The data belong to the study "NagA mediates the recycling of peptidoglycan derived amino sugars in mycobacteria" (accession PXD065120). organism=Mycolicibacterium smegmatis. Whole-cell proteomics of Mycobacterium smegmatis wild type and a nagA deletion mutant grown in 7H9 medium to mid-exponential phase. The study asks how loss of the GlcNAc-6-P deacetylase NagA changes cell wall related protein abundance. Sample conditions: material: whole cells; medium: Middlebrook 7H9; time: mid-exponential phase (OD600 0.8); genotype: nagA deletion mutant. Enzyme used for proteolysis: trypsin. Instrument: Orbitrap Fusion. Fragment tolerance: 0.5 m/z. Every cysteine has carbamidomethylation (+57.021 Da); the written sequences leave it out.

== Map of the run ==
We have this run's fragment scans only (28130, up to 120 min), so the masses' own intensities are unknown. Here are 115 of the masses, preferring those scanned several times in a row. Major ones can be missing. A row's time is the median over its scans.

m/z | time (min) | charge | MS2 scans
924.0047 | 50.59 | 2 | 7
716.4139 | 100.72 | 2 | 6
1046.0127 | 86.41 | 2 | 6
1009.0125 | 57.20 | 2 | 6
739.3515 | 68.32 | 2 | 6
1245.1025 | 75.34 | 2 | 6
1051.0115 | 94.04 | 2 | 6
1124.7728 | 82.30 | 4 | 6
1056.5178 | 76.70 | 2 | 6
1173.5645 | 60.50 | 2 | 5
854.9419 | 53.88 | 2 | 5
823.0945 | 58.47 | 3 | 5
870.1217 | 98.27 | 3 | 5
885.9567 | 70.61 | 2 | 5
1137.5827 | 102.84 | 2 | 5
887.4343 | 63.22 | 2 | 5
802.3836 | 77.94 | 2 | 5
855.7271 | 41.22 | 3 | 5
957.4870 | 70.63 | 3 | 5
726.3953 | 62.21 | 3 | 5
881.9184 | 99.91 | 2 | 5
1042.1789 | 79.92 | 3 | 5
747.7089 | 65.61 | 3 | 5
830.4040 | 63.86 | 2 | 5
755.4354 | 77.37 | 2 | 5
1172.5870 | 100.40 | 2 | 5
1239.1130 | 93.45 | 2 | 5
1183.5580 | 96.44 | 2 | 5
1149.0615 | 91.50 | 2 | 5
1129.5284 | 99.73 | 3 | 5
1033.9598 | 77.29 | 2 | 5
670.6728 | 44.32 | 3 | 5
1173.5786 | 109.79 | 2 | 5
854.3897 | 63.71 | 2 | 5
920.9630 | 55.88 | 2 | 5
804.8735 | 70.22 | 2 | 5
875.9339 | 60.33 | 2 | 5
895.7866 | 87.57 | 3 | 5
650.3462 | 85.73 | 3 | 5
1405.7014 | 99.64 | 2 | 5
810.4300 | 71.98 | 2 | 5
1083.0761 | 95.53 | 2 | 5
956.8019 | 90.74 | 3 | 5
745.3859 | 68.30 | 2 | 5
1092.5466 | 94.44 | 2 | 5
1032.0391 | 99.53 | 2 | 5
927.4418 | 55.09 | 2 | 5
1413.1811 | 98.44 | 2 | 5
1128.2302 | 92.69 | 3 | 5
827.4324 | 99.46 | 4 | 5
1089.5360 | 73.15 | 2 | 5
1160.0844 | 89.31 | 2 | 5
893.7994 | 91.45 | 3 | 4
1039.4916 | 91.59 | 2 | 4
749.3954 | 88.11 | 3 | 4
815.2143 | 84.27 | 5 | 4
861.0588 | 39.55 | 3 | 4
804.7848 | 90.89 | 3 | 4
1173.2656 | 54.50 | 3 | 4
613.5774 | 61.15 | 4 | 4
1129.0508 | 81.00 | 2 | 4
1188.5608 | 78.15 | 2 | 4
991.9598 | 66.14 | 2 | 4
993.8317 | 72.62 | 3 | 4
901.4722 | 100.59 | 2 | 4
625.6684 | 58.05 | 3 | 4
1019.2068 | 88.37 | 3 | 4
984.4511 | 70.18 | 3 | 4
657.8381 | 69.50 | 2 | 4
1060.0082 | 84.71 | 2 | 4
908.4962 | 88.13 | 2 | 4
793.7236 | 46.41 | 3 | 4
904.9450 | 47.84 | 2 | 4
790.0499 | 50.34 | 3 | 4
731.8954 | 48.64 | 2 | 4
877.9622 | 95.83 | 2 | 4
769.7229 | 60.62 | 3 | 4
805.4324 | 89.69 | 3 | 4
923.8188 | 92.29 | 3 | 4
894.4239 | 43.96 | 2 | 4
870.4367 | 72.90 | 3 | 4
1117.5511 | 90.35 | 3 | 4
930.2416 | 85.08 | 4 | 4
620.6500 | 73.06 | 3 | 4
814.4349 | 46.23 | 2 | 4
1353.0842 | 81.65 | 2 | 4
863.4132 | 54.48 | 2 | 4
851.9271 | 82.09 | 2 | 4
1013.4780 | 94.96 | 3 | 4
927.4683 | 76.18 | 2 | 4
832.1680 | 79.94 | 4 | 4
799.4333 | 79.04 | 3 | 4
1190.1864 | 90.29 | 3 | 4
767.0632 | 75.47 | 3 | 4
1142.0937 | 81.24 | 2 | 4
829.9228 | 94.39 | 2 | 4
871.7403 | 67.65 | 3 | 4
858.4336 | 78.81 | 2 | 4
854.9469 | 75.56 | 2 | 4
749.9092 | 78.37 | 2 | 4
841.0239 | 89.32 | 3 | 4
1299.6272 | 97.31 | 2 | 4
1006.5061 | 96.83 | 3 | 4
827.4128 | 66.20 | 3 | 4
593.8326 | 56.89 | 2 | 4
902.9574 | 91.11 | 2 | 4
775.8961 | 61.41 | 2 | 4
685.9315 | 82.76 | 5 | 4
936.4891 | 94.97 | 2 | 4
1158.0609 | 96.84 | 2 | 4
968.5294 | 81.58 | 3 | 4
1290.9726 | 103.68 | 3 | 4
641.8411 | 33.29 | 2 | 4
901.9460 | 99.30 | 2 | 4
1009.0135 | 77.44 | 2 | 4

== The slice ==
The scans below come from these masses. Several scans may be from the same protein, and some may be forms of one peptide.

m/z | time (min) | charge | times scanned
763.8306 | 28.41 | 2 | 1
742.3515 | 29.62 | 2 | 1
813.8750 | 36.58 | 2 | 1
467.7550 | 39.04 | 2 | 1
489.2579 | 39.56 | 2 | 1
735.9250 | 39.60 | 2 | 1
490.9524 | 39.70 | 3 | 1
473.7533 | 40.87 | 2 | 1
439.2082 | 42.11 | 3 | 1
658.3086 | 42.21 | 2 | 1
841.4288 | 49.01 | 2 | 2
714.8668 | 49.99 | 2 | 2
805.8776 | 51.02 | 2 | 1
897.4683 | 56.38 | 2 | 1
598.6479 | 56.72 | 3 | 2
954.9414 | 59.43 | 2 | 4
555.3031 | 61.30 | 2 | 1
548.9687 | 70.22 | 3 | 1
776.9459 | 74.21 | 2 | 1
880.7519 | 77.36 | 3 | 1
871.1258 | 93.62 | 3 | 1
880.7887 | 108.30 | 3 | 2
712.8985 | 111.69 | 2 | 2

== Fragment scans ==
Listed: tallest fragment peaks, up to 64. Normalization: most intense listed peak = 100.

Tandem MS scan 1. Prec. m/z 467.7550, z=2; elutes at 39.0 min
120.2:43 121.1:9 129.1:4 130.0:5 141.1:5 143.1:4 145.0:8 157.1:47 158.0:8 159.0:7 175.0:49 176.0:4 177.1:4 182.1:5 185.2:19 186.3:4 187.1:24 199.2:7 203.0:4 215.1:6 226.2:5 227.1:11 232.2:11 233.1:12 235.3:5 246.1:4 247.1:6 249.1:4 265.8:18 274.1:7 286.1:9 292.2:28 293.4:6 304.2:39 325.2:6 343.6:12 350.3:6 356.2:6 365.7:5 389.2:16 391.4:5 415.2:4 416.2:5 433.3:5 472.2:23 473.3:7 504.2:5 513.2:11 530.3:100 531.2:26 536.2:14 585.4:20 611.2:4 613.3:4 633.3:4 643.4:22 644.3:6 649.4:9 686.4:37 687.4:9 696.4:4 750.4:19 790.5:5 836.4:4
Candidate: ALTLM[Oxidation]VDR 99%
From: Acyl-CoA dehydrogenase (MSMEG_0102, A0QNN0)
Peak assignments:
120.2 43 ?
121.1 9 ?
129.1 4 ?
130.0 5 ?
141.1 5 ?
143.1 4 ?
145.0 8 ?
157.1 47 a2
158.0 8 ?
159.0 7 ?
175.0 49 y1
176.0 4 ?
177.1 4 ?
182.1 5 ?
185.2 19 b2
186.3 4 ?
187.1 24 ?
199.2 7 ?
203.0 4 ?
215.1 6 ?
226.2 5 ?
227.1 11 ?
232.2 11 ?
233.1 12 ?
235.3 5 ?
246.1 4 ?
247.1 6 ?
249.1 4 ?
265.8 18 ?
274.1 7 ?
286.1 9 b3
292.2 28 ?
293.4 6 ?
304.2 39 ?
325.2 6 y5²⁺
343.6 12 ?
350.3 6 ?
356.2 6 ?
365.7 5 ?
389.2 16 y3
391.4 5 ?
415.2 4 ?
416.2 5 ?
433.3 5 ?
472.2 23 ?
473.3 7 ?
504.2 5 ?
513.2 11 ?
530.3 100 ?
531.2 26 ?
536.2 14 y4
585.4 20 ?
611.2 4 ?
613.3 4 ?
633.3 4 ?
643.4 22 ?
644.3 6 ?
649.4 9 y5
686.4 37 ?
687.4 9 ?
696.4 4 ?
750.4 19 y6
790.5 5 ?
836.4 4 ?

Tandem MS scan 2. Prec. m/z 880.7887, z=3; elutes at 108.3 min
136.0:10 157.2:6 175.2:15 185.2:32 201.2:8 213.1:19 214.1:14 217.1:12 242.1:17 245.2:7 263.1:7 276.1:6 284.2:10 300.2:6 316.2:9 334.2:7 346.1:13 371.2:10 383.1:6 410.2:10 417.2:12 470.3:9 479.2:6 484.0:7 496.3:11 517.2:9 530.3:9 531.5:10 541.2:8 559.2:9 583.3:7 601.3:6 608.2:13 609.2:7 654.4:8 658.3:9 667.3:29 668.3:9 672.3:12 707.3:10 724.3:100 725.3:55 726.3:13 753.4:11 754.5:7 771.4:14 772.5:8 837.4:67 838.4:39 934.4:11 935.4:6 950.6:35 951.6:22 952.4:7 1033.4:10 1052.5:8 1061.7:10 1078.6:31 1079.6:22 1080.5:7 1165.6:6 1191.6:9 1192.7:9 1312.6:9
Candidate: LVASETAVYVTDEAIQILGGNGYTR 99%
From: Acyl-CoA dehydrogenase (MSMEG_0531, A0QPV4)
Peak assignments:
136.0 10 imm. Y
157.2 6 y1-H2O
175.2 15 y1
185.2 32 a2
201.2 8 ?
213.1 19 b2
214.1 14 ?
217.1 12 ?
242.1 17 ?
245.2 7 ?
263.1 7 ?
276.1 6 y2
284.2 10 b3
300.2 6 ?
316.2 9 ?
334.2 7 y6²⁺
346.1 13 ?
371.2 10 b4
383.1 6 ?
410.2 10 ?
417.2 12 ?
470.3 9 ?
479.2 6 y4-NH3
484.0 7 ?
496.3 11 y4
517.2 9 ?
530.3 9 ?
531.5 10 ?
541.2 8 ?
559.2 9 ?
583.3 7 b6-H2O
601.3 6 b6
608.2 13 ?
609.2 7 ?
654.4 8 b7-H2O
658.3 9 ?
667.3 29 y6
668.3 9 y6 isotope
672.3 12 b7
707.3 10 y7-NH3
724.3 100 y7
725.3 55 ?
726.3 13 ?
753.4 11 b8-H2O
754.5 7 ?
771.4 14 b8
772.5 8 b8 isotope
837.4 67 y8
838.4 39 y8 isotope
934.4 11 b9
935.4 6 ?
950.6 35 y9
951.6 22 y9 isotope
952.4 7 ?
1033.4 10 b10
1052.5 8 ?
1061.7 10 ?
1078.6 31 y10
1079.6 22 y10 isotope
1080.5 7 ?
1165.6 6 ?
1191.6 9 y11
1192.7 9 ?
1312.6 9 ?

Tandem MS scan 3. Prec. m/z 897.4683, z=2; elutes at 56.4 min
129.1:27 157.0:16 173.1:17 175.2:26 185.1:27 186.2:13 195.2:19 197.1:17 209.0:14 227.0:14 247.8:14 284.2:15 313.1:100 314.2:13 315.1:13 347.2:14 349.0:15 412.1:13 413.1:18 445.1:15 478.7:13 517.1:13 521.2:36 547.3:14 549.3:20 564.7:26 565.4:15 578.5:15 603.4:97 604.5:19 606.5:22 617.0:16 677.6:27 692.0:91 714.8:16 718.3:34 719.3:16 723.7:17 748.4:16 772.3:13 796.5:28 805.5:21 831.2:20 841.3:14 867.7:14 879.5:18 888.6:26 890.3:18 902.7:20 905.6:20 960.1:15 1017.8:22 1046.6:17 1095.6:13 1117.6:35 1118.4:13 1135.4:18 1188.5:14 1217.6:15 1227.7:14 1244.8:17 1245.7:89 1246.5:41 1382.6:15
Candidate: AIQVHGAAGVGDDFPLAR 99%
From: Acyl-CoA dehydrogenase (MSMEG_0102, A0QNN0)
Peak assignments:
129.1 27 ?
157.0 16 ?
173.1 17 ?
175.2 26 y1
185.1 27 b2
186.2 13 ?
195.2 19 ?
197.1 17 ?
209.0 14 ?
227.0 14 ?
247.8 14 ?
284.2 15 ?
313.1 100 b3
314.2 13 ?
315.1 13 ?
347.2 14 ?
349.0 15 ?
412.1 13 b4
413.1 18 ?
445.1 15 ?
478.7 13 ?
517.1 13 ?
521.2 36 ?
547.3 14 ?
549.3 20 b5
564.7 26 ?
565.4 15 ?
578.5 15 ?
603.4 97 y5
604.5 19 y5 isotope
606.5 22 b6
617.0 16 ?
677.6 27 ?
692.0 91 y14²⁺
714.8 16 ?
718.3 34 y6
719.3 16 y6 isotope
723.7 17 ?
748.4 16 b8
772.3 13 ?
796.5 28 ?
805.5 21 b9
831.2 20 ?
841.3 14 ?
867.7 14 ?
879.5 18 ?
888.6 26 prec-H2O²⁺
890.3 18 ?
902.7 20 ?
905.6 20 ?
960.1 15 ?
1017.8 22 ?
1046.6 17 y10
1095.6 13 ?
1117.6 35 y11
1118.4 13 ?
1135.4 18 ?
1188.5 14 y12
1217.6 15 ?
1227.7 14 ?
1244.8 17 ?
1245.7 89 y13
1246.5 41 y13 isotope
1382.6 15 y14

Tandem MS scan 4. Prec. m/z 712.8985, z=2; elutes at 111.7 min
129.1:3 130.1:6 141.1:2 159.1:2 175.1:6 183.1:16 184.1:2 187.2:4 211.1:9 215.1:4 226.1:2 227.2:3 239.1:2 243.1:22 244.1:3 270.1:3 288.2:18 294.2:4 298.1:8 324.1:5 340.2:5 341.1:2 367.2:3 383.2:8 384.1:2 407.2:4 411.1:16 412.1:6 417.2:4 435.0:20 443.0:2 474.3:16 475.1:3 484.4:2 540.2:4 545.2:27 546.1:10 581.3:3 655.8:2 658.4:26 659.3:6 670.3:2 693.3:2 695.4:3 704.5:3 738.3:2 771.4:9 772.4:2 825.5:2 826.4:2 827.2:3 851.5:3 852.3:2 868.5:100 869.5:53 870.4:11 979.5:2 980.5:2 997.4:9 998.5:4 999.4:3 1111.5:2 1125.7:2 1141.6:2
Candidate: QWLEPLLAGEIR 99%
From: Acyl-CoA dehydrogenase (MSMEG_0102, A0QNN0)
Peak assignments:
129.1 3 ?
130.1 6 ?
141.1 2 ?
159.1 2 imm. W
175.1 6 y1
183.1 16 ?
184.1 2 ?
187.2 4 ?
211.1 9 ?
215.1 4 ?
226.1 2 ?
227.2 3 ?
239.1 2 ?
243.1 22 ?
244.1 3 ?
270.1 3 y2-H2O
288.2 18 y2
294.2 4 ?
298.1 8 b2-NH3
324.1 5 ?
340.2 5 ?
341.1 2 ?
367.2 3 ?
383.2 8 ?
384.1 2 ?
407.2 4 ?
411.1 16 b3-NH3
412.1 6 b3-NH3 isotope
417.2 4 y3
435.0 20 y8²⁺
443.0 2 ?
474.3 16 y4
475.1 3 ?
484.4 2 ?
540.2 4 b4-NH3
545.2 27 y5
546.1 10 y5 isotope
581.3 3 ?
655.8 2 ?
658.4 26 y6
659.3 6 y6 isotope
670.3 2 ?
693.3 2 ?
695.4 3 ?
704.5 3 ?
738.3 2 ?
771.4 9 y7
772.4 2 y7 isotope
825.5 2 ?
826.4 2 ?
827.2 3 ?
851.5 3 y8-NH3
852.3 2 y8-NH3 isotope
868.5 100 y8
869.5 53 y8 isotope
870.4 11 ?
979.5 2 y9-H2O
980.5 2 ?
997.4 9 y9
998.5 4 y9 isotope
999.4 3 ?
1111.5 2 ?
1125.7 2 ?
1141.6 2 ?

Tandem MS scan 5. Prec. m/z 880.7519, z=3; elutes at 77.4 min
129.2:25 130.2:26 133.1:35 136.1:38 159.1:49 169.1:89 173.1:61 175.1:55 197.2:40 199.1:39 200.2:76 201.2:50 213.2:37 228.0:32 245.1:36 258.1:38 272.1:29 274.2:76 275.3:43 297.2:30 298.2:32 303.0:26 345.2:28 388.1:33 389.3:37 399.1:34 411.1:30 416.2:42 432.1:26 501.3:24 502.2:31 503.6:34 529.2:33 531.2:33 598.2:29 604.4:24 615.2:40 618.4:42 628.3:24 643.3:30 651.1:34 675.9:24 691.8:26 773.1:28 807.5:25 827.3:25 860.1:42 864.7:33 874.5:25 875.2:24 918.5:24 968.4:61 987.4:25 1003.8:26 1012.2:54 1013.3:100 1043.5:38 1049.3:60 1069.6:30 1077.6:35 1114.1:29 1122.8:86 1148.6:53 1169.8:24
Candidate: SLPVFGWQDQHGHCEIVFNDVR 90%
From: Acyl-CoA dehydrogenase (MSMEG_0102, A0QNN0)
Peak assignments:
129.2 25 ?
130.2 26 ?
133.1 35 ?
136.1 38 ?
159.1 49 imm. W
169.1 89 ?
173.1 61 a2
175.1 55 y1
197.2 40 ?
199.1 39 ?
200.2 76 ?
201.2 50 ?
213.2 37 ?
228.0 32 ?
245.1 36 ?
258.1 38 ?
272.1 29 ?
274.2 76 y2
275.3 43 ?
297.2 30 ?
298.2 32 b3
303.0 26 ?
345.2 28 ?
388.1 33 ?
389.3 37 y3
399.1 34 ?
411.1 30 ?
416.2 42 ?
432.1 26 y7²⁺
501.3 24 ?
502.2 31 ?
503.6 34 ?
529.2 33 ?
531.2 33 ?
598.2 29 ?
604.4 24 ?
615.2 40 ?
618.4 42 ?
628.3 24 ?
643.3 30 ?
651.1 34 ?
675.9 24 ?
691.8 26 ?
773.1 28 ?
807.5 25 ?
827.3 25 ?
860.1 42 ?
864.7 33 ?
874.5 25 ?
875.2 24 ?
918.5 24 y15-H2O²⁺
968.4 61 ?
987.4 25 b17-NH3²⁺ or b17-H2O²⁺
1003.8 26 ?
1012.2 54 ?
1013.3 100 ?
1043.5 38 ?
1049.3 60 y17²⁺
1069.6 30 b18²⁺
1077.6 35 ?
1114.1 29 ?
1122.8 86 y18²⁺
1148.6 53 ?
1169.8 24 ?

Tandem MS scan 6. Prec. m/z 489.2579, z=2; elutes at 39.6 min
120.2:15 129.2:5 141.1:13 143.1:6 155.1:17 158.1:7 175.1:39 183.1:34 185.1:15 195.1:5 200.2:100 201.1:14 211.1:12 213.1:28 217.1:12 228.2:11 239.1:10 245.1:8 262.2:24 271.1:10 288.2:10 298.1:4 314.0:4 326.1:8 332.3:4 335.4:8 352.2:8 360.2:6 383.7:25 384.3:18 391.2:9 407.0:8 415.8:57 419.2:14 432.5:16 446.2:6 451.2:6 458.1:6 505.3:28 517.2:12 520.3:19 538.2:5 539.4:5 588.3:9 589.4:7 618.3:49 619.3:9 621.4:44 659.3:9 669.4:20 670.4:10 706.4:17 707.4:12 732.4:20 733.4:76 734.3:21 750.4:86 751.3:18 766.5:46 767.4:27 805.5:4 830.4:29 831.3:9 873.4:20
Candidate: NIETTMLR 99%
From: Acyl-CoA dehydrogenase (MSMEG_0102, A0QNN0)
Peak assignments:
120.2 15 ?
129.2 5 ?
141.1 13 ?
143.1 6 ?
155.1 17 ?
158.1 7 y1-NH3
175.1 39 y1
183.1 34 ?
185.1 15 ?
195.1 5 ?
200.2 100 a2
201.1 14 ?
211.1 12 b2-NH3
213.1 28 ?
217.1 12 ?
228.2 11 b2
239.1 10 ?
245.1 8 ?
262.2 24 ?
271.1 10 y2-NH3
288.2 10 y2
298.1 4 ?
314.0 4 ?
326.1 8 ?
332.3 4 ?
335.4 8 ?
352.2 8 ?
360.2 6 ?
383.7 25 ?
384.3 18 ?
391.2 9 ?
407.0 8 ?
415.8 57 ?
419.2 14 y3
432.5 16 y7²⁺
446.2 6 ?
451.2 6 ?
458.1 6 b4
505.3 28 ?
517.2 12 ?
520.3 19 y4
538.2 5 ?
539.4 5 ?
588.3 9 ?
589.4 7 ?
618.3 49 ?
619.3 9 ?
621.4 44 y5
659.3 9 ?
669.4 20 ?
670.4 10 ?
706.4 17 ?
707.4 12 ?
732.4 20 y6-H2O
733.4 76 ?
734.3 21 ?
750.4 86 y6
751.3 18 y6 isotope
766.5 46 ?
767.4 27 ?
805.5 4 ?
830.4 29 ?
831.3 9 ?
873.4 20 ?

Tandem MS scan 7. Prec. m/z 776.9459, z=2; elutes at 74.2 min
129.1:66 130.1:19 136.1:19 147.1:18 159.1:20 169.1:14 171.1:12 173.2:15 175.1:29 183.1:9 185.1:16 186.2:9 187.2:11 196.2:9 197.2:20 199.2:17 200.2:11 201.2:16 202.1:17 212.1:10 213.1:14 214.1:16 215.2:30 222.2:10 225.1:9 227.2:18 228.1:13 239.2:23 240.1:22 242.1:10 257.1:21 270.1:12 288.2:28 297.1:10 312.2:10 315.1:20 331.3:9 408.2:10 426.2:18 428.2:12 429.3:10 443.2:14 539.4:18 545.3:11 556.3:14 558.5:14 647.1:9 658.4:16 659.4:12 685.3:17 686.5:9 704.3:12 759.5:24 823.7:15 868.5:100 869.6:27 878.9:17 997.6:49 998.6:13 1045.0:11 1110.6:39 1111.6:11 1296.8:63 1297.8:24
Compared with scan 4, this peptide measures about 128.09 Da heavier. Shared peaks include scan 4's y1, y2, y5, y6, y8 and y9.
Candidate: KQWLEPLLAGEIR 99%
From: Acyl-CoA dehydrogenase (MSMEG_0102, A0QNN0)
Peak assignments:
129.1 66 ?
130.1 19 ?
136.1 19 ?
147.1 18 ?
159.1 20 imm. W
169.1 14 ?
171.1 12 ?
173.2 15 ?
175.1 29 y1
183.1 9 ?
185.1 16 ?
186.2 9 ?
187.2 11 ?
196.2 9 ?
197.2 20 ?
199.2 17 ?
200.2 11 ?
201.2 16 ?
202.1 17 ?
212.1 10 ?
213.1 14 ?
214.1 16 ?
215.2 30 ?
222.2 10 ?
225.1 9 ?
227.2 18 ?
228.1 13 ?
239.2 23 b2-H2O
240.1 22 ?
242.1 10 ?
257.1 21 b2
270.1 12 y2-H2O
288.2 28 y2
297.1 10 ?
312.2 10 ?
315.1 20 ?
331.3 9 ?
408.2 10 ?
426.2 18 b3-NH3
428.2 12 ?
429.3 10 ?
443.2 14 b3
539.4 18 b4-NH3
545.3 11 y5
556.3 14 b4
558.5 14 ?
647.1 9 ?
658.4 16 y6
659.4 12 ?
685.3 17 b5
686.5 9 b5 isotope
704.3 12 ?
759.5 24 ?
823.7 15 ?
868.5 100 y8
869.6 27 y8 isotope
878.9 17 ?
997.6 49 y9
998.6 13 y9 isotope
1045.0 11 ?
1110.6 39 y10
1111.6 11 y10 isotope
1296.8 63 y11
1297.8 24 y11 isotope

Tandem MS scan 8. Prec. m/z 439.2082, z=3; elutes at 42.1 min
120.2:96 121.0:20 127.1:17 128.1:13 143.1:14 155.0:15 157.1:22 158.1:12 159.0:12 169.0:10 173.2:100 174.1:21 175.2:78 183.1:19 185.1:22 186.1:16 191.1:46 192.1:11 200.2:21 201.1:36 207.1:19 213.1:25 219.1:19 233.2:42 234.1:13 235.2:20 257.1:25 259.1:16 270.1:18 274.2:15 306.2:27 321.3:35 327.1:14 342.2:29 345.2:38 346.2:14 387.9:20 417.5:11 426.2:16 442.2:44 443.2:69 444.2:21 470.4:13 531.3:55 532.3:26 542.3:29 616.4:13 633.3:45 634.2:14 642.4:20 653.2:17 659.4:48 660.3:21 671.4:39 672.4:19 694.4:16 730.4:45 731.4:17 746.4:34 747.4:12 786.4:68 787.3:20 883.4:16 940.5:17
Candidate: LFDGPDEVHMR 99%
From: Acyl-CoA dehydrogenase (MSMEG_0102, A0QNN0)
Peak assignments:
120.2 96 imm. F
121.0 20 ?
127.1 17 ?
128.1 13 ?
143.1 14 ?
155.0 15 ?
157.1 22 y1-H2O
158.1 12 ?
159.0 12 ?
169.0 10 ?
173.2 100 ?
174.1 21 ?
175.2 78 y1
183.1 19 ?
185.1 22 ?
186.1 16 ?
191.1 46 ?
192.1 11 ?
200.2 21 ?
201.1 36 ?
207.1 19 ?
213.1 25 ?
219.1 19 ?
233.2 42 a2
234.1 13 ?
235.2 20 ?
257.1 25 ?
259.1 16 ?
270.1 18 ?
274.2 15 ?
306.2 27 y2
321.3 35 ?
327.1 14 ?
342.2 29 ?
345.2 38 ?
346.2 14 ?
387.9 20 b7²⁺
417.5 11 ?
426.2 16 ?
442.2 44 y7²⁺
443.2 69 y3
444.2 21 y3 isotope
470.4 13 ?
531.3 55 ?
532.3 26 ?
542.3 29 y4
616.4 13 ?
633.3 45 ?
634.2 14 ?
642.4 20 ?
653.2 17 ?
659.4 48 ?
660.3 21 ?
671.4 39 y5
672.4 19 y5 isotope
694.4 16 ?
730.4 45 ?
731.4 17 ?
746.4 34 ?
747.4 12 ?
786.4 68 y6
787.3 20 y6 isotope
883.4 16 y7
940.5 17 y8

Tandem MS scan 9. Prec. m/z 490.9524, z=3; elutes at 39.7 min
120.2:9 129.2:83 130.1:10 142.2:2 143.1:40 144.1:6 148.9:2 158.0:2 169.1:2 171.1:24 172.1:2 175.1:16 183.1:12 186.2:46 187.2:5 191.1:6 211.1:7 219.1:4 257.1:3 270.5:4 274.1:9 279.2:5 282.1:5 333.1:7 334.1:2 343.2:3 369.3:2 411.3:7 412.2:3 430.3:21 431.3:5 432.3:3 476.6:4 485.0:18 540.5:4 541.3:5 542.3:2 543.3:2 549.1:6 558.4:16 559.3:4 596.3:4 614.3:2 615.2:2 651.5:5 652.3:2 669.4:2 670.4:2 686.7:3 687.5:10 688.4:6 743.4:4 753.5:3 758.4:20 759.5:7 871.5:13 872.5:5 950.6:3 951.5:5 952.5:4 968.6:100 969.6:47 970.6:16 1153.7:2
Candidate: VAFGKPLAEQGVVR 99%
From: Acyl-CoA dehydrogenase (MSMEG_0102, A0QNN0)
Peak assignments:
120.2 9 imm. F
129.2 83 ?
130.1 10 ?
142.2 2 ?
143.1 40 a2
144.1 6 ?
148.9 2 ?
158.0 2 ?
169.1 2 ?
171.1 24 b2
172.1 2 ?
175.1 16 y1
183.1 12 ?
186.2 46 ?
187.2 5 ?
191.1 6 ?
211.1 7 ?
219.1 4 ?
257.1 3 y2-NH3
270.5 4 ?
274.1 9 y2
279.2 5 ?
282.1 5 ?
333.1 7 ?
334.1 2 ?
343.2 3 ?
369.3 2 ?
411.3 7 ?
412.2 3 ?
430.3 21 y4
431.3 5 y4 isotope
432.3 3 ?
476.6 4 ?
485.0 18 ?
540.5 4 ?
541.3 5 ?
542.3 2 ?
543.3 2 ?
549.1 6 y10²⁺
558.4 16 y5
559.3 4 y5 isotope
596.3 4 ?
614.3 2 ?
615.2 2 ?
651.5 5 ?
652.3 2 ?
669.4 2 y6-H2O
670.4 2 y6-NH3
686.7 3 ?
687.5 10 y6
688.4 6 y6 isotope
743.4 4 ?
753.5 3 ?
758.4 20 y7
759.5 7 y7 isotope
871.5 13 y8
872.5 5 y8 isotope
950.6 3 y9-H2O
951.5 5 y9-NH3
952.5 4 ?
968.6 100 y9
969.6 47 y9 isotope
970.6 16 ?
1153.7 2 y11

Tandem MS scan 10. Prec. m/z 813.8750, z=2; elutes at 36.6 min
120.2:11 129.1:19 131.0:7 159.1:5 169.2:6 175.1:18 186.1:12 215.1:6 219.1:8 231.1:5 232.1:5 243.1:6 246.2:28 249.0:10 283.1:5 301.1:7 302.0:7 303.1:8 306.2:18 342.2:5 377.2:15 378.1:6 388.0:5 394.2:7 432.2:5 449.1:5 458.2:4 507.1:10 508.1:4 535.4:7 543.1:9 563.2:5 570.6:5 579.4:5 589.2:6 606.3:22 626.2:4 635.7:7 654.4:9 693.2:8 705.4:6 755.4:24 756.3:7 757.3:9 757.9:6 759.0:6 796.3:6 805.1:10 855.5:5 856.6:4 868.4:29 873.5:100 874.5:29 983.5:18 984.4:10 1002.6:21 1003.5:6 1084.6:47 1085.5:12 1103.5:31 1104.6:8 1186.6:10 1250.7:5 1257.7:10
Candidate: SAFAM[Oxidation]TEPAVASSDAR 99%
From: Acyl-CoA dehydrogenase (MSMEG_0102, A0QNN0)
Peak assignments:
120.2 11 imm. F
129.1 19 ?
131.0 7 a2
159.1 5 b2
169.2 6 ?
175.1 18 y1
186.1 12 ?
215.1 6 ?
219.1 8 ?
231.1 5 ?
232.1 5 ?
243.1 6 ?
246.2 28 y2
249.0 10 ?
283.1 5 ?
301.1 7 ?
302.0 7 ?
303.1 8 ?
306.2 18 b3
342.2 5 ?
377.2 15 b4
378.1 6 ?
388.0 5 ?
394.2 7 ?
432.2 5 ?
449.1 5 ?
458.2 4 ?
507.1 10 ?
508.1 4 ?
535.4 7 y5
543.1 9 ?
563.2 5 ?
570.6 5 ?
579.4 5 ?
589.2 6 y6-NH3
606.3 22 y6
626.2 4 ?
635.7 7 ?
654.4 9 ?
693.2 8 ?
705.4 6 y7
755.4 24 ?
756.3 7 ?
757.3 9 ?
757.9 6 ?
759.0 6 ?
796.3 6 ?
805.1 10 prec-H2O²⁺
855.5 5 y9-H2O
856.6 4 ?
868.4 29 ?
873.5 100 y9
874.5 29 y9 isotope
983.5 18 ?
984.4 10 ?
1002.6 21 y10
1003.5 6 ?
1084.6 47 ?
1085.5 12 ?
1103.5 31 y11
1104.6 8 y11 isotope
1186.6 10 ?
1250.7 5 y12
1257.7 10 ?

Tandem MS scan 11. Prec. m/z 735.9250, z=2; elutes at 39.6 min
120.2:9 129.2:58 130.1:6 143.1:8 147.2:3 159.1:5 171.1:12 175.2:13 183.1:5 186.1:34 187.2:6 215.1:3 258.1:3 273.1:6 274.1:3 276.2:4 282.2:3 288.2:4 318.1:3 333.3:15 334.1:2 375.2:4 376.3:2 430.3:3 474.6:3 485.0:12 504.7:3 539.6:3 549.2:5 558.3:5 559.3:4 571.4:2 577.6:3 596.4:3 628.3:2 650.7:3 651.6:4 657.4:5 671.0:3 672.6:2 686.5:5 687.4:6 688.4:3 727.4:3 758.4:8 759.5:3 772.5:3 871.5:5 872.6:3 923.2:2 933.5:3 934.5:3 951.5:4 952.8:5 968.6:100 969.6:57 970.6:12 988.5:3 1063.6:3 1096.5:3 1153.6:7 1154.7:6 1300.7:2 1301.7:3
Same neutral mass as scan 9, at another charge and at about the same time. Shared peaks include scan 9's y2, y4, y5, y6, y7, y8, y9 and y11.
Candidate: VAFGKPLAEQGVVR 99%
From: Acyl-CoA dehydrogenase (MSMEG_0102, A0QNN0)
Peak assignments:
120.2 9 imm. F
129.2 58 ?
130.1 6 ?
143.1 8 a2
147.2 3 ?
159.1 5 ?
171.1 12 b2
175.2 13 y1
183.1 5 ?
186.1 34 ?
187.2 6 ?
215.1 3 ?
258.1 3 ?
273.1 6 ?
274.1 3 y2
276.2 4 ?
282.2 3 ?
288.2 4 ?
318.1 3 b3
333.3 15 ?
334.1 2 ?
375.2 4 b4
376.3 2 ?
430.3 3 y4
474.6 3 ?
485.0 12 y9²⁺
504.7 3 ?
539.6 3 ?
549.2 5 ?
558.3 5 y5
559.3 4 ?
571.4 2 ?
577.6 3 ?
596.4 3 ?
628.3 2 ?
650.7 3 ?
651.6 4 ?
657.4 5 ?
671.0 3 ?
672.6 2 ?
686.5 5 y13²⁺
687.4 6 y6
688.4 3 y6 isotope
727.4 3 ?
758.4 8 y7
759.5 3 y7 isotope
772.5 3 ?
871.5 5 y8
872.6 3 y8 isotope
923.2 2 ?
933.5 3 ?
934.5 3 ?
951.5 4 y9-NH3
952.8 5 ?
968.6 100 y9
969.6 57 y9 isotope
970.6 12 ?
988.5 3 ?
1063.6 3 ?
1096.5 3 y10
1153.6 7 y11
1154.7 6 y11 isotope
1300.7 2 y12
1301.7 3 ?

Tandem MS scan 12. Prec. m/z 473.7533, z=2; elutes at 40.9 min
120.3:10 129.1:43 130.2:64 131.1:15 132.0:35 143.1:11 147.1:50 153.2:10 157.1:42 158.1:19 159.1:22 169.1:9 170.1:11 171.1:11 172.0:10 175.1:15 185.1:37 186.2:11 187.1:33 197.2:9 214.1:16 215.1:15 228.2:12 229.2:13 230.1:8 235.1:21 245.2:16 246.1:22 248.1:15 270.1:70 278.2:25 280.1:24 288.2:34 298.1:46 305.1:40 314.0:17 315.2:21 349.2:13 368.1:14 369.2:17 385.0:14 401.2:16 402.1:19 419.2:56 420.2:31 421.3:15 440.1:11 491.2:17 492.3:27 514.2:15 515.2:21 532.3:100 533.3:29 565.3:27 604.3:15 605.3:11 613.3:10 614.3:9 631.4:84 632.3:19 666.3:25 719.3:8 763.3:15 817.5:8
Candidate: EWVLNGTK 99%
From: Acyl-CoA dehydrogenase (MSMEG_0531, A0QPV4)
Peak assignments:
120.3 10 ?
129.1 43 y1-H2O
130.2 64 ?
131.1 15 ?
132.0 35 ?
143.1 11 ?
147.1 50 y1
153.2 10 ?
157.1 42 ?
158.1 19 ?
159.1 22 imm. W
169.1 9 ?
170.1 11 ?
171.1 11 ?
172.0 10 ?
175.1 15 ?
185.1 37 ?
186.2 11 ?
187.1 33 ?
197.2 9 ?
214.1 16 ?
215.1 15 ?
228.2 12 ?
229.2 13 ?
230.1 8 ?
235.1 21 ?
245.2 16 ?
246.1 22 ?
248.1 15 y2
270.1 70 ?
278.2 25 ?
280.1 24 ?
288.2 34 a2
298.1 46 b2-H2O
305.1 40 y3
314.0 17 ?
315.2 21 ?
349.2 13 ?
368.1 14 ?
369.2 17 ?
385.0 14 ?
401.2 16 y4-H2O
402.1 19 y4-NH3
419.2 56 y4
420.2 31 ?
421.3 15 ?
440.1 11 ?
491.2 17 ?
492.3 27 ?
514.2 15 ?
515.2 21 y5-NH3
532.3 100 y5
533.3 29 y5 isotope
565.3 27 ?
604.3 15 ?
605.3 11 ?
613.3 10 ?
614.3 9 ?
631.4 84 y6
632.3 19 y6 isotope
666.3 25 ?
719.3 8 ?
763.3 15 ?
817.5 8 y7

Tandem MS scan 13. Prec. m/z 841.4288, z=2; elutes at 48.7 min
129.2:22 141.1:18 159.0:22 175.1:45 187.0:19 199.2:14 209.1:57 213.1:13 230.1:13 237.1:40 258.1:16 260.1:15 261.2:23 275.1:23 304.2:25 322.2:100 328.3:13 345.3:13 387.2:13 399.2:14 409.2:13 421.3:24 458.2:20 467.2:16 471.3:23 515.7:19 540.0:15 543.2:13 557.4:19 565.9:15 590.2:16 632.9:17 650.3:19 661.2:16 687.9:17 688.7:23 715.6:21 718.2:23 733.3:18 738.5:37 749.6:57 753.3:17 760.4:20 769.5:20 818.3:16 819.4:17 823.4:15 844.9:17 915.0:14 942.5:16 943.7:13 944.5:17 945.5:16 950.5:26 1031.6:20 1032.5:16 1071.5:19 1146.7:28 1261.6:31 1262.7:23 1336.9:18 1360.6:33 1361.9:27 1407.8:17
Candidate: ALHVDDSALVTGVNDR 99%
From: Bifunctional protein GlmU (glmU, A0R3C7)
Peak assignments:
129.2 22 ?
141.1 18 ?
159.0 22 ?
175.1 45 y1
187.0 19 ?
199.2 14 ?
209.1 57 ?
213.1 13 ?
230.1 13 ?
237.1 40 ?
258.1 16 ?
260.1 15 ?
261.2 23 ?
275.1 23 ?
304.2 25 b3-H2O
322.2 100 b3
328.3 13 ?
345.3 13 ?
387.2 13 ?
399.2 14 ?
409.2 13 ?
421.3 24 b4
458.2 20 ?
467.2 16 ?
471.3 23 ?
515.7 19 ?
540.0 15 ?
543.2 13 y5-NH3
557.4 19 ?
565.9 15 ?
590.2 16 ?
632.9 17 ?
650.3 19 ?
661.2 16 y6
687.9 17 ?
688.7 23 ?
715.6 21 ?
718.2 23 ?
733.3 18 ?
738.5 37 b7
749.6 57 y14²⁺
753.3 17 ?
760.4 20 y7
769.5 20 ?
818.3 16 ?
819.4 17 ?
823.4 15 ?
844.9 17 ?
915.0 14 ?
942.5 16 ?
943.7 13 ?
944.5 17 y9
945.5 16 ?
950.5 26 ?
1031.6 20 y10
1032.5 16 y10 isotope
1071.5 19 ?
1146.7 28 y11
1261.6 31 y12
1262.7 23 y12 isotope
1336.9 18 ?
1360.6 33 y13
1361.9 27 ?
1407.8 17 ?

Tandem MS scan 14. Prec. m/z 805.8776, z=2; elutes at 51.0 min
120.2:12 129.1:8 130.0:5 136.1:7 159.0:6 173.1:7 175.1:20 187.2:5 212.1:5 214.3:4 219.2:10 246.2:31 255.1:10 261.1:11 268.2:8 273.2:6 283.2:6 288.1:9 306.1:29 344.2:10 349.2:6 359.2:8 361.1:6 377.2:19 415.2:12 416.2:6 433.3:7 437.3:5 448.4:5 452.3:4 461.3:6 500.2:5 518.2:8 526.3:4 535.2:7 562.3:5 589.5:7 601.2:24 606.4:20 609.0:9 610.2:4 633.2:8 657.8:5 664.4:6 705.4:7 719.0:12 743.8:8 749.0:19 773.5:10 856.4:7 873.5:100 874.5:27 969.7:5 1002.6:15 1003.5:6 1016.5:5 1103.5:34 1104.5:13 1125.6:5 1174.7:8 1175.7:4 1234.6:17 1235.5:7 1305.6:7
Against scan 10, this peptide measures about 15.99 Da lighter. Shared peaks include that scan's y1, y2, y5, y6, y7, y9, y10 and y11. Moved by the same mass: scan 10's y12 to 1234.6.
Candidate: SAFAMTEPAVASSDAR 99%
From: Acyl-CoA dehydrogenase (MSMEG_0102, A0QNN0)
Peak assignments:
120.2 12 imm. F
129.1 8 ?
130.0 5 ?
136.1 7 ?
159.0 6 b2
173.1 7 ?
175.1 20 y1
187.2 5 ?
212.1 5 ?
214.3 4 ?
219.2 10 ?
246.2 31 y2
255.1 10 ?
261.1 11 ?
268.2 8 ?
273.2 6 ?
283.2 6 ?
288.1 9 b3-H2O
306.1 29 b3
344.2 10 y3-NH3
349.2 6 a4
359.2 8 b4-H2O
361.1 6 y3
377.2 19 b4
415.2 12 ?
416.2 6 ?
433.3 7 ?
437.3 5 y9²⁺
448.4 5 ?
452.3 4 ?
461.3 6 ?
500.2 5 ?
518.2 8 y5-NH3
526.3 4 ?
535.2 7 y5
562.3 5 ?
589.5 7 ?
601.2 24 ?
606.4 20 y6
609.0 9 y12-H2O²⁺
610.2 4 ?
633.2 8 ?
657.8 5 ?
664.4 6 ?
705.4 7 y7
719.0 12 ?
743.8 8 ?
749.0 19 ?
773.5 10 ?
856.4 7 y9-NH3
873.5 100 y9
874.5 27 y9 isotope
969.7 5 ?
1002.6 15 y10
1003.5 6 y10 isotope
1016.5 5 ?
1103.5 34 y11
1104.5 13 y11 isotope
1125.6 5 ?
1174.7 8 ?
1175.7 4 ?
1234.6 17 y12
1235.5 7 y12 isotope
1305.6 7 y13

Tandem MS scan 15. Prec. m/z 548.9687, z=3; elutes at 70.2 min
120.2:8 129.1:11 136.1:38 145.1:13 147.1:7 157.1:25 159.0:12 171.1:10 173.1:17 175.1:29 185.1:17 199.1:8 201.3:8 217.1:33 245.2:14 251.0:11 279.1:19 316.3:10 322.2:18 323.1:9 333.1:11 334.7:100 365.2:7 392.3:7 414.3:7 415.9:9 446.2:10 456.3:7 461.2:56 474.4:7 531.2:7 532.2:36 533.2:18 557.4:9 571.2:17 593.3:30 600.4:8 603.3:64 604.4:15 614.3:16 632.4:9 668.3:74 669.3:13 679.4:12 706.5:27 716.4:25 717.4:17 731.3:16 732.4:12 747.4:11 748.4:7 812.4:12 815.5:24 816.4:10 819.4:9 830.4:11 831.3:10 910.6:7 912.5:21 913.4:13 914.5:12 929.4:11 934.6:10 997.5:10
Candidate: TASTEAAVVVLAAGAGTR 99%
From: Bifunctional protein GlmU (glmU, A0R3C7)
Peak assignments:
120.2 8 ?
129.1 11 ?
136.1 38 ?
145.1 13 a2
147.1 7 ?
157.1 25 y1-H2O
159.0 12 ?
171.1 10 ?
173.1 17 b2
175.1 29 y1
185.1 17 ?
199.1 8 ?
201.3 8 ?
217.1 33 ?
245.2 14 ?
251.0 11 ?
279.1 19 ?
316.3 10 ?
322.2 18 ?
323.1 9 ?
333.1 11 y3
334.7 100 ?
365.2 7 ?
392.3 7 ?
414.3 7 ?
415.9 9 b9²⁺
446.2 10 ?
456.3 7 b10-H2O²⁺
461.2 56 y5
474.4 7 ?
531.2 7 ?
532.2 36 y6
533.2 18 ?
557.4 9 b12²⁺
571.2 17 ?
593.3 30 b13²⁺
600.4 8 ?
603.3 64 y7
604.4 15 y7 isotope
614.3 16 b7-H2O
632.4 9 b7
668.3 74 ?
669.3 13 ?
679.4 12 ?
706.5 27 ?
716.4 25 y8
717.4 17 ?
731.3 16 b8
732.4 12 ?
747.4 11 ?
748.4 7 ?
812.4 12 b9-H2O
815.5 24 y9
816.4 10 y9 isotope
819.4 9 ?
830.4 11 b9
831.3 10 ?
910.6 7 ?
912.5 21 ?
913.4 13 ?
914.5 12 ?
929.4 11 b10
934.6 10 ?
997.5 10 ?

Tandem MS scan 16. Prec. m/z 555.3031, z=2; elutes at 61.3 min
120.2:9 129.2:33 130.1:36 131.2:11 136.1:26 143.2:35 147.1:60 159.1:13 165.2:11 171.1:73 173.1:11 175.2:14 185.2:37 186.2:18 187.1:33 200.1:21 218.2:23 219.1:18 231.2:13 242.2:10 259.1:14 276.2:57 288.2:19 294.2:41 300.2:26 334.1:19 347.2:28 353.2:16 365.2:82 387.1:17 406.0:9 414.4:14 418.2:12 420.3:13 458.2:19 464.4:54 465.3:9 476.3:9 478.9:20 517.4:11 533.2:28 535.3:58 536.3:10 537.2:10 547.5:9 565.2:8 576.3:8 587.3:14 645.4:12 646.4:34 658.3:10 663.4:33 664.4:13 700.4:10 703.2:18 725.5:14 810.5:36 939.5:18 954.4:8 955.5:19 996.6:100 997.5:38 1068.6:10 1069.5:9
Candidate: IGEFQAVAFK 99%
From: Acyl-CoA dehydrogenase (MSMEG_0531, A0QPV4)
Peak assignments:
120.2 9 imm. F
129.2 33 y1-H2O
130.1 36 y1-NH3
131.2 11 ?
136.1 26 ?
143.2 35 a2
147.1 60 y1
159.1 13 ?
165.2 11 ?
171.1 73 b2
173.1 11 ?
175.2 14 ?
185.2 37 ?
186.2 18 ?
187.1 33 ?
200.1 21 ?
218.2 23 ?
219.1 18 ?
231.2 13 ?
242.2 10 ?
259.1 14 ?
276.2 57 y2-H2O
288.2 19 ?
294.2 41 y2
300.2 26 b3
334.1 19 ?
347.2 28 y3-H2O
353.2 16 ?
365.2 82 y3
387.1 17 ?
406.0 9 y7²⁺
414.4 14 ?
418.2 12 ?
420.3 13 ?
458.2 19 ?
464.4 54 y4
465.3 9 y4 isotope
476.3 9 ?
478.9 20 ?
517.4 11 ?
533.2 28 ?
535.3 58 y5
536.3 10 y5 isotope
537.2 10 ?
547.5 9 ?
565.2 8 ?
576.3 8 ?
587.3 14 ?
645.4 12 ?
646.4 34 b6
658.3 10 ?
663.4 33 y6
664.4 13 y6 isotope
700.4 10 ?
703.2 18 ?
725.5 14 ?
810.5 36 y7
939.5 18 y8
954.4 8 ?
955.5 19 ?
996.6 100 y9
997.5 38 y9 isotope
1068.6 10 ?
1069.5 9 ?

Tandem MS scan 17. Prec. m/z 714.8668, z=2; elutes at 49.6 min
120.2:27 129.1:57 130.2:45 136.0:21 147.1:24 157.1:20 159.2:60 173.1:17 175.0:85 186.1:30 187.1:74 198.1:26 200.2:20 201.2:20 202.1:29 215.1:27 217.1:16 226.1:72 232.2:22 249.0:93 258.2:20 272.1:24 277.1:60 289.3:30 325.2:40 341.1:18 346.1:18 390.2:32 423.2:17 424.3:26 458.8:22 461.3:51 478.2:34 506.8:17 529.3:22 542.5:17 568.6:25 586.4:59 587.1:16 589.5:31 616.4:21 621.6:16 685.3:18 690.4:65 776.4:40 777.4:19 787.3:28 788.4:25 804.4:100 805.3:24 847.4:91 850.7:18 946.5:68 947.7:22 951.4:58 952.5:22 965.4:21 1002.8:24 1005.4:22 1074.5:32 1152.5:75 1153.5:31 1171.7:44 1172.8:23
Candidate: SVAPQVACNVLDR 99%
From: Acyl-CoA dehydrogenase (MSMEG_0102, A0QNN0)
Peak assignments:
120.2 27 ?
129.1 57 ?
130.2 45 ?
136.0 21 ?
147.1 24 ?
157.1 20 y1-H2O
159.2 60 a2
173.1 17 ?
175.0 85 y1
186.1 30 ?
187.1 74 b2
198.1 26 ?
200.2 20 ?
201.2 20 ?
202.1 29 ?
215.1 27 ?
217.1 16 ?
226.1 72 ?
232.2 22 ?
249.0 93 ?
258.2 20 b3
272.1 24 y2-H2O
277.1 60 ?
289.3 30 ?
325.2 40 ?
341.1 18 ?
346.1 18 ?
390.2 32 ?
423.2 17 ?
424.3 26 y7²⁺
458.8 22 ?
461.3 51 ?
478.2 34 ?
506.8 17 ?
529.3 22 ?
542.5 17 ?
568.6 25 ?
586.4 59 y10²⁺
587.1 16 ?
589.5 31 ?
616.4 21 y5
621.6 16 ?
685.3 18 ?
690.4 65 ?
776.4 40 y6
777.4 19 y6 isotope
787.3 28 ?
788.4 25 ?
804.4 100 ?
805.3 24 ?
847.4 91 y7
850.7 18 ?
946.5 68 y8
947.7 22 y8 isotope
951.4 58 ?
952.5 22 ?
965.4 21 ?
1002.8 24 ?
1005.4 22 ?
1074.5 32 y9
1152.5 75 ?
1153.5 31 ?
1171.7 44 y10
1172.8 23 y10 isotope

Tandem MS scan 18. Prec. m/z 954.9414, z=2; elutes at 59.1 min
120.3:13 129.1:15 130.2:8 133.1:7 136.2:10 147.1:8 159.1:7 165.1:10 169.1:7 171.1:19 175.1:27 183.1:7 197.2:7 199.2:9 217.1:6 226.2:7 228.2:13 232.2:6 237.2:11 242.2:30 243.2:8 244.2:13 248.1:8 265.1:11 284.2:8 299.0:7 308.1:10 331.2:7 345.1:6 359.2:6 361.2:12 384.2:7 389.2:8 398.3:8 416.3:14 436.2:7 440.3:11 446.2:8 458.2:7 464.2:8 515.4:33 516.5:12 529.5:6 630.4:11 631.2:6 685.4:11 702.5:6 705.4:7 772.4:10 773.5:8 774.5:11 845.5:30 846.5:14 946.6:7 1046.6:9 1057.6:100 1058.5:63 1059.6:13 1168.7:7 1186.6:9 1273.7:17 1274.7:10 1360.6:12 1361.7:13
Candidate: LGAFCSSEPDAGSDVGAIR 99%
From: Acyl-CoA dehydrogenase (MSMEG_0531, A0QPV4)
Peak assignments:
120.3 13 imm. F
129.1 15 ?
130.2 8 ?
133.1 7 ?
136.2 10 ?
147.1 8 ?
159.1 7 ?
165.1 10 ?
169.1 7 ?
171.1 19 b2
175.1 27 y1
183.1 7 ?
197.2 7 ?
199.2 9 ?
217.1 6 ?
226.2 7 ?
228.2 13 ?
232.2 6 ?
237.2 11 ?
242.2 30 b3
243.2 8 ?
244.2 13 ?
248.1 8 ?
265.1 11 ?
284.2 8 ?
299.0 7 ?
308.1 10 ?
331.2 7 ?
345.1 6 ?
359.2 6 y3
361.2 12 a4
384.2 7 ?
389.2 8 b4
398.3 8 y4-H2O
416.3 14 y4
436.2 7 ?
440.3 11 ?
446.2 8 ?
458.2 7 ?
464.2 8 ?
515.4 33 y5
516.5 12 y5 isotope
529.5 6 y11²⁺
630.4 11 y6
631.2 6 ?
685.4 11 ?
702.5 6 ?
705.4 7 b7-H2O
772.4 10 ?
773.5 8 ?
774.5 11 y8
845.5 30 y9
846.5 14 y9 isotope
946.6 7 ?
1046.6 9 ?
1057.6 100 y11
1058.5 63 y11 isotope
1059.6 13 ?
1168.7 7 y12-H2O
1186.6 9 y12
1273.7 17 y13
1274.7 10 y13 isotope
1360.6 12 y14
1361.7 13 ?

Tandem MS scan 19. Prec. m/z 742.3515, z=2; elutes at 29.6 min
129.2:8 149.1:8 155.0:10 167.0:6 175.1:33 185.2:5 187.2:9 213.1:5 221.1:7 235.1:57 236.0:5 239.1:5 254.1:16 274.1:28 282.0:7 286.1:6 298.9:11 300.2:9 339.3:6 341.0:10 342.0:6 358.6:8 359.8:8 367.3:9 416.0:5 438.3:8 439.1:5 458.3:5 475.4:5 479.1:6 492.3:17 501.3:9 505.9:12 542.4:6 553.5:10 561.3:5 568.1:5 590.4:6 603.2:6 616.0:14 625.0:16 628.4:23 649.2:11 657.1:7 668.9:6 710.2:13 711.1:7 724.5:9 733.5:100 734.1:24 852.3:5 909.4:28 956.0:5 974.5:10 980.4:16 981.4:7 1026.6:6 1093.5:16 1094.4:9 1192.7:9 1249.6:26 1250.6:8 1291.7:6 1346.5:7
Candidate: HPGVLAGSASDMADR 99%
From: Luciferase-like domain-containing protein (MSMEG_5592, A0R3T9)
Peak assignments:
129.2 8 ?
149.1 8 ?
155.0 10 ?
167.0 6 ?
175.1 33 y1
185.2 5 ?
187.2 9 ?
213.1 5 ?
221.1 7 ?
235.1 57 b2
236.0 5 ?
239.1 5 ?
254.1 16 ?
274.1 28 b3-H2O
282.0 7 ?
286.1 6 ?
298.9 11 ?
300.2 9 ?
339.3 6 ?
341.0 10 ?
342.0 6 ?
358.6 8 ?
359.8 8 ?
367.3 9 ?
416.0 5 ?
438.3 8 ?
439.1 5 ?
458.3 5 ?
475.4 5 ?
479.1 6 ?
492.3 17 y4
501.3 9 ?
505.9 12 ?
542.4 6 ?
553.5 10 ?
561.3 5 ?
568.1 5 ?
590.4 6 y5-NH3
603.2 6 ?
616.0 14 ?
625.0 16 ?
628.4 23 ?
649.2 11 ?
657.1 7 ?
668.9 6 ?
710.2 13 ?
711.1 7 ?
724.5 9 ?
733.5 100 prec-H2O²⁺
734.1 24 prec-NH3²⁺
852.3 5 y8
909.4 28 y9
956.0 5 ?
974.5 10 b11-H2O
980.4 16 y10
981.4 7 y10 isotope
1026.6 6 ?
1093.5 16 y11
1094.4 9 y11 isotope
1192.7 9 y12
1249.6 26 y13
1250.6 8 y13 isotope
1291.7 6 b14-H2O
1346.5 7 y14

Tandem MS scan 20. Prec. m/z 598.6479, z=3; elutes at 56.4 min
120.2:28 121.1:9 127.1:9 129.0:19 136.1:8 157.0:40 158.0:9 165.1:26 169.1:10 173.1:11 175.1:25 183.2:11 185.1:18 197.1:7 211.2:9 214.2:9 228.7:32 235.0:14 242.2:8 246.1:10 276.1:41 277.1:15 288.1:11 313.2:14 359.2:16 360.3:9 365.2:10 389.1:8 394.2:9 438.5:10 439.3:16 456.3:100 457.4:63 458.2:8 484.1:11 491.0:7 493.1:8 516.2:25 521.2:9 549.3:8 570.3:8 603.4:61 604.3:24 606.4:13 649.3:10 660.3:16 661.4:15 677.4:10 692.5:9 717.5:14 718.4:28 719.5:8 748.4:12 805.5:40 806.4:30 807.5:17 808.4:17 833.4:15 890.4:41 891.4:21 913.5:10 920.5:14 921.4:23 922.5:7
The same neutral mass as scan 3, in a different charge state and at about the same time. The peaks in common include that scan's b2, b3, b5, b6, b8, y1, y5 and y6.
Candidate: AIQVHGAAGVGDDFPLAR 99%
From: Acyl-CoA dehydrogenase (MSMEG_0102, A0QNN0)
Peak assignments:
120.2 28 imm. F
121.1 9 ?
127.1 9 ?
129.0 19 ?
136.1 8 ?
157.0 40 ?
158.0 9 ?
165.1 26 ?
169.1 10 ?
173.1 11 ?
175.1 25 y1
183.2 11 ?
185.1 18 b2
197.1 7 ?
211.2 9 ?
214.2 9 ?
228.7 32 y4²⁺
235.0 14 ?
242.2 8 ?
246.1 10 y2
276.1 41 ?
277.1 15 ?
288.1 11 ?
313.2 14 b3
359.2 16 y3
360.3 9 ?
365.2 10 ?
389.1 8 ?
394.2 9 ?
438.5 10 ?
439.3 16 ?
456.3 100 y4
457.4 63 ?
458.2 8 ?
484.1 11 ?
491.0 7 ?
493.1 8 ?
516.2 25 ?
521.2 9 ?
549.3 8 b5
570.3 8 ?
603.4 61 y5
604.3 24 y5 isotope
606.4 13 b6
649.3 10 ?
660.3 16 b7-NH3
661.4 15 ?
677.4 10 b7
692.5 9 ?
717.5 14 ?
718.4 28 y6
719.5 8 y6 isotope
748.4 12 b8
805.5 40 y16²⁺ or b9
806.4 30 ?
807.5 17 ?
808.4 17 ?
833.4 15 y7
890.4 41 y8
891.4 21 y8 isotope
913.5 10 ?
920.5 14 ?
921.4 23 ?
922.5 7 ?

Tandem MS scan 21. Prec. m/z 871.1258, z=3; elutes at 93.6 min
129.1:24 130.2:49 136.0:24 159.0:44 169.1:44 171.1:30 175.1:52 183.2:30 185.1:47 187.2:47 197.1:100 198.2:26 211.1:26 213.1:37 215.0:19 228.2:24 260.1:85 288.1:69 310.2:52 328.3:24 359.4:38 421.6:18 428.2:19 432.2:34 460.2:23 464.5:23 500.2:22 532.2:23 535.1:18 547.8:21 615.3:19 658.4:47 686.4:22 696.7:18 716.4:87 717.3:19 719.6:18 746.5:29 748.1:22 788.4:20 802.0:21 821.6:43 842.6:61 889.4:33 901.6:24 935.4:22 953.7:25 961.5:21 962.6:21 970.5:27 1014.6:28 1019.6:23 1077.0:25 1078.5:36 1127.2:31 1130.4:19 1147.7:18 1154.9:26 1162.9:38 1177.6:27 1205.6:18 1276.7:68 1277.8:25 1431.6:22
Candidate: TWATNGGIANVHIVVASVYPELGSR 99%
From: Acyl-CoA dehydrogenase (MSMEG_0531, A0QPV4)
Peak assignments:
129.1 24 ?
130.2 49 ?
136.0 24 imm. Y
159.0 44 imm. W
169.1 44 ?
171.1 30 ?
175.1 52 y1
183.2 30 ?
185.1 47 ?
187.2 47 ?
197.1 100 ?
198.2 26 ?
211.1 26 ?
213.1 37 ?
215.0 19 ?
228.2 24 ?
260.1 85 a2
288.1 69 b2
310.2 52 ?
328.3 24 ?
359.4 38 ?
421.6 18 ?
428.2 19 ?
432.2 34 y4
460.2 23 b4
464.5 23 ?
500.2 22 ?
532.2 23 ?
535.1 18 ?
547.8 21 ?
615.3 19 ?
658.4 47 y6
686.4 22 y13-H2O²⁺
696.7 18 ?
716.4 87 ?
717.3 19 ?
719.6 18 ?
746.5 29 ?
748.1 22 ?
788.4 20 ?
802.0 21 ?
821.6 43 y7
842.6 61 ?
889.4 33 ?
901.6 24 ?
935.4 22 ?
953.7 25 y18-H2O²⁺
961.5 21 ?
962.6 21 y18²⁺
970.5 27 ?
1014.6 28 ?
1019.6 23 y20²⁺
1077.0 25 y21²⁺
1078.5 36 y10
1127.2 31 y22²⁺
1130.4 19 ?
1147.7 18 ?
1154.9 26 ?
1162.9 38 y23²⁺
1177.6 27 y11
1205.6 18 ?
1276.7 68 y12
1277.8 25 y12 isotope
1431.6 22 ?

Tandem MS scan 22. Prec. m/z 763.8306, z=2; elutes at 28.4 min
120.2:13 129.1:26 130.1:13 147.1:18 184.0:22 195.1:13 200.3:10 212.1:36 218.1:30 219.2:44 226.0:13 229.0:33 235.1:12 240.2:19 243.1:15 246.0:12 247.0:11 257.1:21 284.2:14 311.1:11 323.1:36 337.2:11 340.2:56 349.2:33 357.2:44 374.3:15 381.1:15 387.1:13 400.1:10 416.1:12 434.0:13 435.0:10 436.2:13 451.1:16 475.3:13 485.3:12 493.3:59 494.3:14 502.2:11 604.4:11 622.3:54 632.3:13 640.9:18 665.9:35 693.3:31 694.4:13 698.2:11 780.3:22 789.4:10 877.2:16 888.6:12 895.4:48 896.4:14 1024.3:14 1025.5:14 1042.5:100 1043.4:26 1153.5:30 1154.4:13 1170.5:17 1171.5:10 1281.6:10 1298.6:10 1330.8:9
Candidate: NNQQFDSAEGSMAK 99%
From: Acyl-CoA dehydrogenase (MSMEG_0531, A0QPV4)
Peak assignments:
120.2 13 imm. F
129.1 26 y1-H2O
130.1 13 ?
147.1 18 y1
184.0 22 ?
195.1 13 ?
200.3 10 ?
212.1 36 b2-NH3
218.1 30 y2
219.2 44 ?
226.0 13 ?
229.0 33 b2
235.1 12 ?
240.2 19 ?
243.1 15 ?
246.0 12 ?
247.0 11 ?
257.1 21 ?
284.2 14 ?
311.1 11 ?
323.1 36 ?
337.2 11 ?
340.2 56 b3-NH3
349.2 33 y3
357.2 44 b3
374.3 15 ?
381.1 15 ?
387.1 13 ?
400.1 10 ?
416.1 12 ?
434.0 13 ?
435.0 10 ?
436.2 13 y4
451.1 16 ?
475.3 13 y5-H2O
485.3 12 b4
493.3 59 y5
494.3 14 y5 isotope
502.2 11 ?
604.4 11 ?
622.3 54 y6
632.3 13 b5
640.9 18 ?
665.9 35 ?
693.3 31 y7
694.4 13 y7 isotope
698.2 11 ?
780.3 22 y8
789.4 10 ?
877.2 16 ?
888.6 12 ?
895.4 48 y9
896.4 14 y9 isotope
1024.3 14 ?
1025.5 14 ?
1042.5 100 y10
1043.4 26 y10 isotope
1153.5 30 y11-NH3
1154.4 13 y11-NH3 isotope
1170.5 17 y11
1171.5 10 y11 isotope
1281.6 10 y12-NH3
1298.6 10 y12
1330.8 9 ?

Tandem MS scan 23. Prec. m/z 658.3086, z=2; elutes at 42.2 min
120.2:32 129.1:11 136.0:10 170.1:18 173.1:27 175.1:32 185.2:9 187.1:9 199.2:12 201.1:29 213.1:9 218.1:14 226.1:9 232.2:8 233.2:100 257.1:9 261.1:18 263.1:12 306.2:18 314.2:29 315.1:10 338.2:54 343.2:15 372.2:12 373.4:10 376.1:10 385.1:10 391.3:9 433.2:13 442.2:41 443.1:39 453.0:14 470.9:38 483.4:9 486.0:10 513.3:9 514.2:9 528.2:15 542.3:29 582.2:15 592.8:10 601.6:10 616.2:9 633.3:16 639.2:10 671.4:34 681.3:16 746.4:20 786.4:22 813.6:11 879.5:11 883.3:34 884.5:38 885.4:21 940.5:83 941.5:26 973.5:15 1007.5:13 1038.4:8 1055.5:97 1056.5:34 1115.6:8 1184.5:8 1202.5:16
Same neutral mass as scan 8, in a different charge state and at about the same time. Recurring here: scan 8's y1, y2, y4, y5, y6, y7, y7²⁺ and y8.
Candidate: LFDGPDEVHMR 99%
From: Acyl-CoA dehydrogenase (MSMEG_0102, A0QNN0)
Peak assignments:
120.2 32 imm. F
129.1 11 ?
136.0 10 ?
170.1 18 ?
173.1 27 ?
175.1 32 y1
185.2 9 ?
187.1 9 ?
199.2 12 ?
201.1 29 ?
213.1 9 ?
218.1 14 ?
226.1 9 ?
232.2 8 ?
233.2 100 a2
257.1 9 ?
261.1 18 b2
263.1 12 ?
306.2 18 y2
314.2 29 ?
315.1 10 ?
338.2 54 ?
343.2 15 ?
372.2 12 ?
373.4 10 ?
376.1 10 b3
385.1 10 ?
391.3 9 ?
433.2 13 b4
442.2 41 y7²⁺
443.1 39 ?
453.0 14 ?
470.9 38 y8²⁺
483.4 9 ?
486.0 10 ?
513.3 9 ?
514.2 9 ?
528.2 15 y9²⁺
542.3 29 y4
582.2 15 ?
592.8 10 ?
601.6 10 ?
616.2 9 ?
633.3 16 ?
639.2 10 ?
671.4 34 y5
681.3 16 ?
746.4 20 ?
786.4 22 y6
813.6 11 ?
879.5 11 ?
883.3 34 y7
884.5 38 ?
885.4 21 ?
940.5 83 y8
941.5 26 y8 isotope
973.5 15 ?
1007.5 13 ?
1038.4 8 ?
1055.5 97 y9
1056.5 34 y9 isotope
1115.6 8 ?
1184.5 8 ?
1202.5 16 y10

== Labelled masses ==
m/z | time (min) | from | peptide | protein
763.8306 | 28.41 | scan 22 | NNQQFDSAEGSMAK | Acyl-CoA dehydrogenase (A0QPV4)
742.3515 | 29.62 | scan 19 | HPGVLAGSASDMADR | Luciferase-like domain-containing protein (A0R3T9)
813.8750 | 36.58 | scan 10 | SAFAM[Oxidation]TEPAVASSDAR | Acyl-CoA dehydrogenase (A0QNN0)
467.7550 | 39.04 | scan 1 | ALTLM[Oxidation]VDR | Acyl-CoA dehydrogenase (A0QNN0)
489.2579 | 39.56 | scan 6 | NIETTMLR | Acyl-CoA dehydrogenase (A0QNN0)
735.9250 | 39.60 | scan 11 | VAFGKPLAEQGVVR | Acyl-CoA dehydrogenase (A0QNN0)
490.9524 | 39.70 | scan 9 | VAFGKPLAEQGVVR | Acyl-CoA dehydrogenase (A0QNN0)
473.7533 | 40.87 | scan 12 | EWVLNGTK | Acyl-CoA dehydrogenase (A0QPV4)
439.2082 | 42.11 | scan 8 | LFDGPDEVHMR | Acyl-CoA dehydrogenase (A0QNN0)
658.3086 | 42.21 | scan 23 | LFDGPDEVHMR | Acyl-CoA dehydrogenase (A0QNN0)
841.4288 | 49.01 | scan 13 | ALHVDDSALVTGVNDR | glmU
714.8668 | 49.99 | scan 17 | SVAPQVACNVLDR | Acyl-CoA dehydrogenase (A0QNN0)
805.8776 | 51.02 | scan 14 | SAFAMTEPAVASSDAR | Acyl-CoA dehydrogenase (A0QNN0)
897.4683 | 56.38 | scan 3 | AIQVHGAAGVGDDFPLAR | Acyl-CoA dehydrogenase (A0QNN0)
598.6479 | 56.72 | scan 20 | AIQVHGAAGVGDDFPLAR | Acyl-CoA dehydrogenase (A0QNN0)
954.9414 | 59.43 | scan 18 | LGAFCSSEPDAGSDVGAIR | Acyl-CoA dehydrogenase (A0QPV4)
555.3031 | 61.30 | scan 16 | IGEFQAVAFK | Acyl-CoA dehydrogenase (A0QPV4)
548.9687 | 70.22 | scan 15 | TASTEAAVVVLAAGAGTR | glmU
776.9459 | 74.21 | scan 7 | KQWLEPLLAGEIR | Acyl-CoA dehydrogenase (A0QNN0)
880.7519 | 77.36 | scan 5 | SLPVFGWQDQHGHCEIVFNDVR | Acyl-CoA dehydrogenase (A0QNN0)
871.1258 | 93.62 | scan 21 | TWATNGGIANVHIVVASVYPELGSR | Acyl-CoA dehydrogenase (A0QPV4)
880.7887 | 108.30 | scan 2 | LVASETAVYVTDEAIQILGGNGYTR | Acyl-CoA dehydrogenase (A0QPV4)
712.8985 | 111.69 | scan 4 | QWLEPLLAGEIR | Acyl-CoA dehydrogenase (A0QNN0)

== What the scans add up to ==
- Scans 1, 3, 4, 5, 6, 7, 8, 9, 10, 11, 14, 17, 20 and 23: 10 peptides of Acyl-CoA dehydrogenase (MSMEG_0102, A0QNN0). These scans cover residues 121-157, 215-236, 275-282, 287-300, 341-371 and 381-391 of its 411 residues.
- Scans 2, 12, 16, 18, 21 and 22: 6 peptides of Acyl-CoA dehydrogenase (MSMEG_0531, A0QPV4). These scans cover residues 123-141, 152-184, 294-303 and 327-365 of its 403 residues.
- Scans 13 and 15: 2 peptides of Bifunctional protein GlmU (glmU, A0R3C7). These scans cover residues 2-19 and 226-241 of its 482 residues.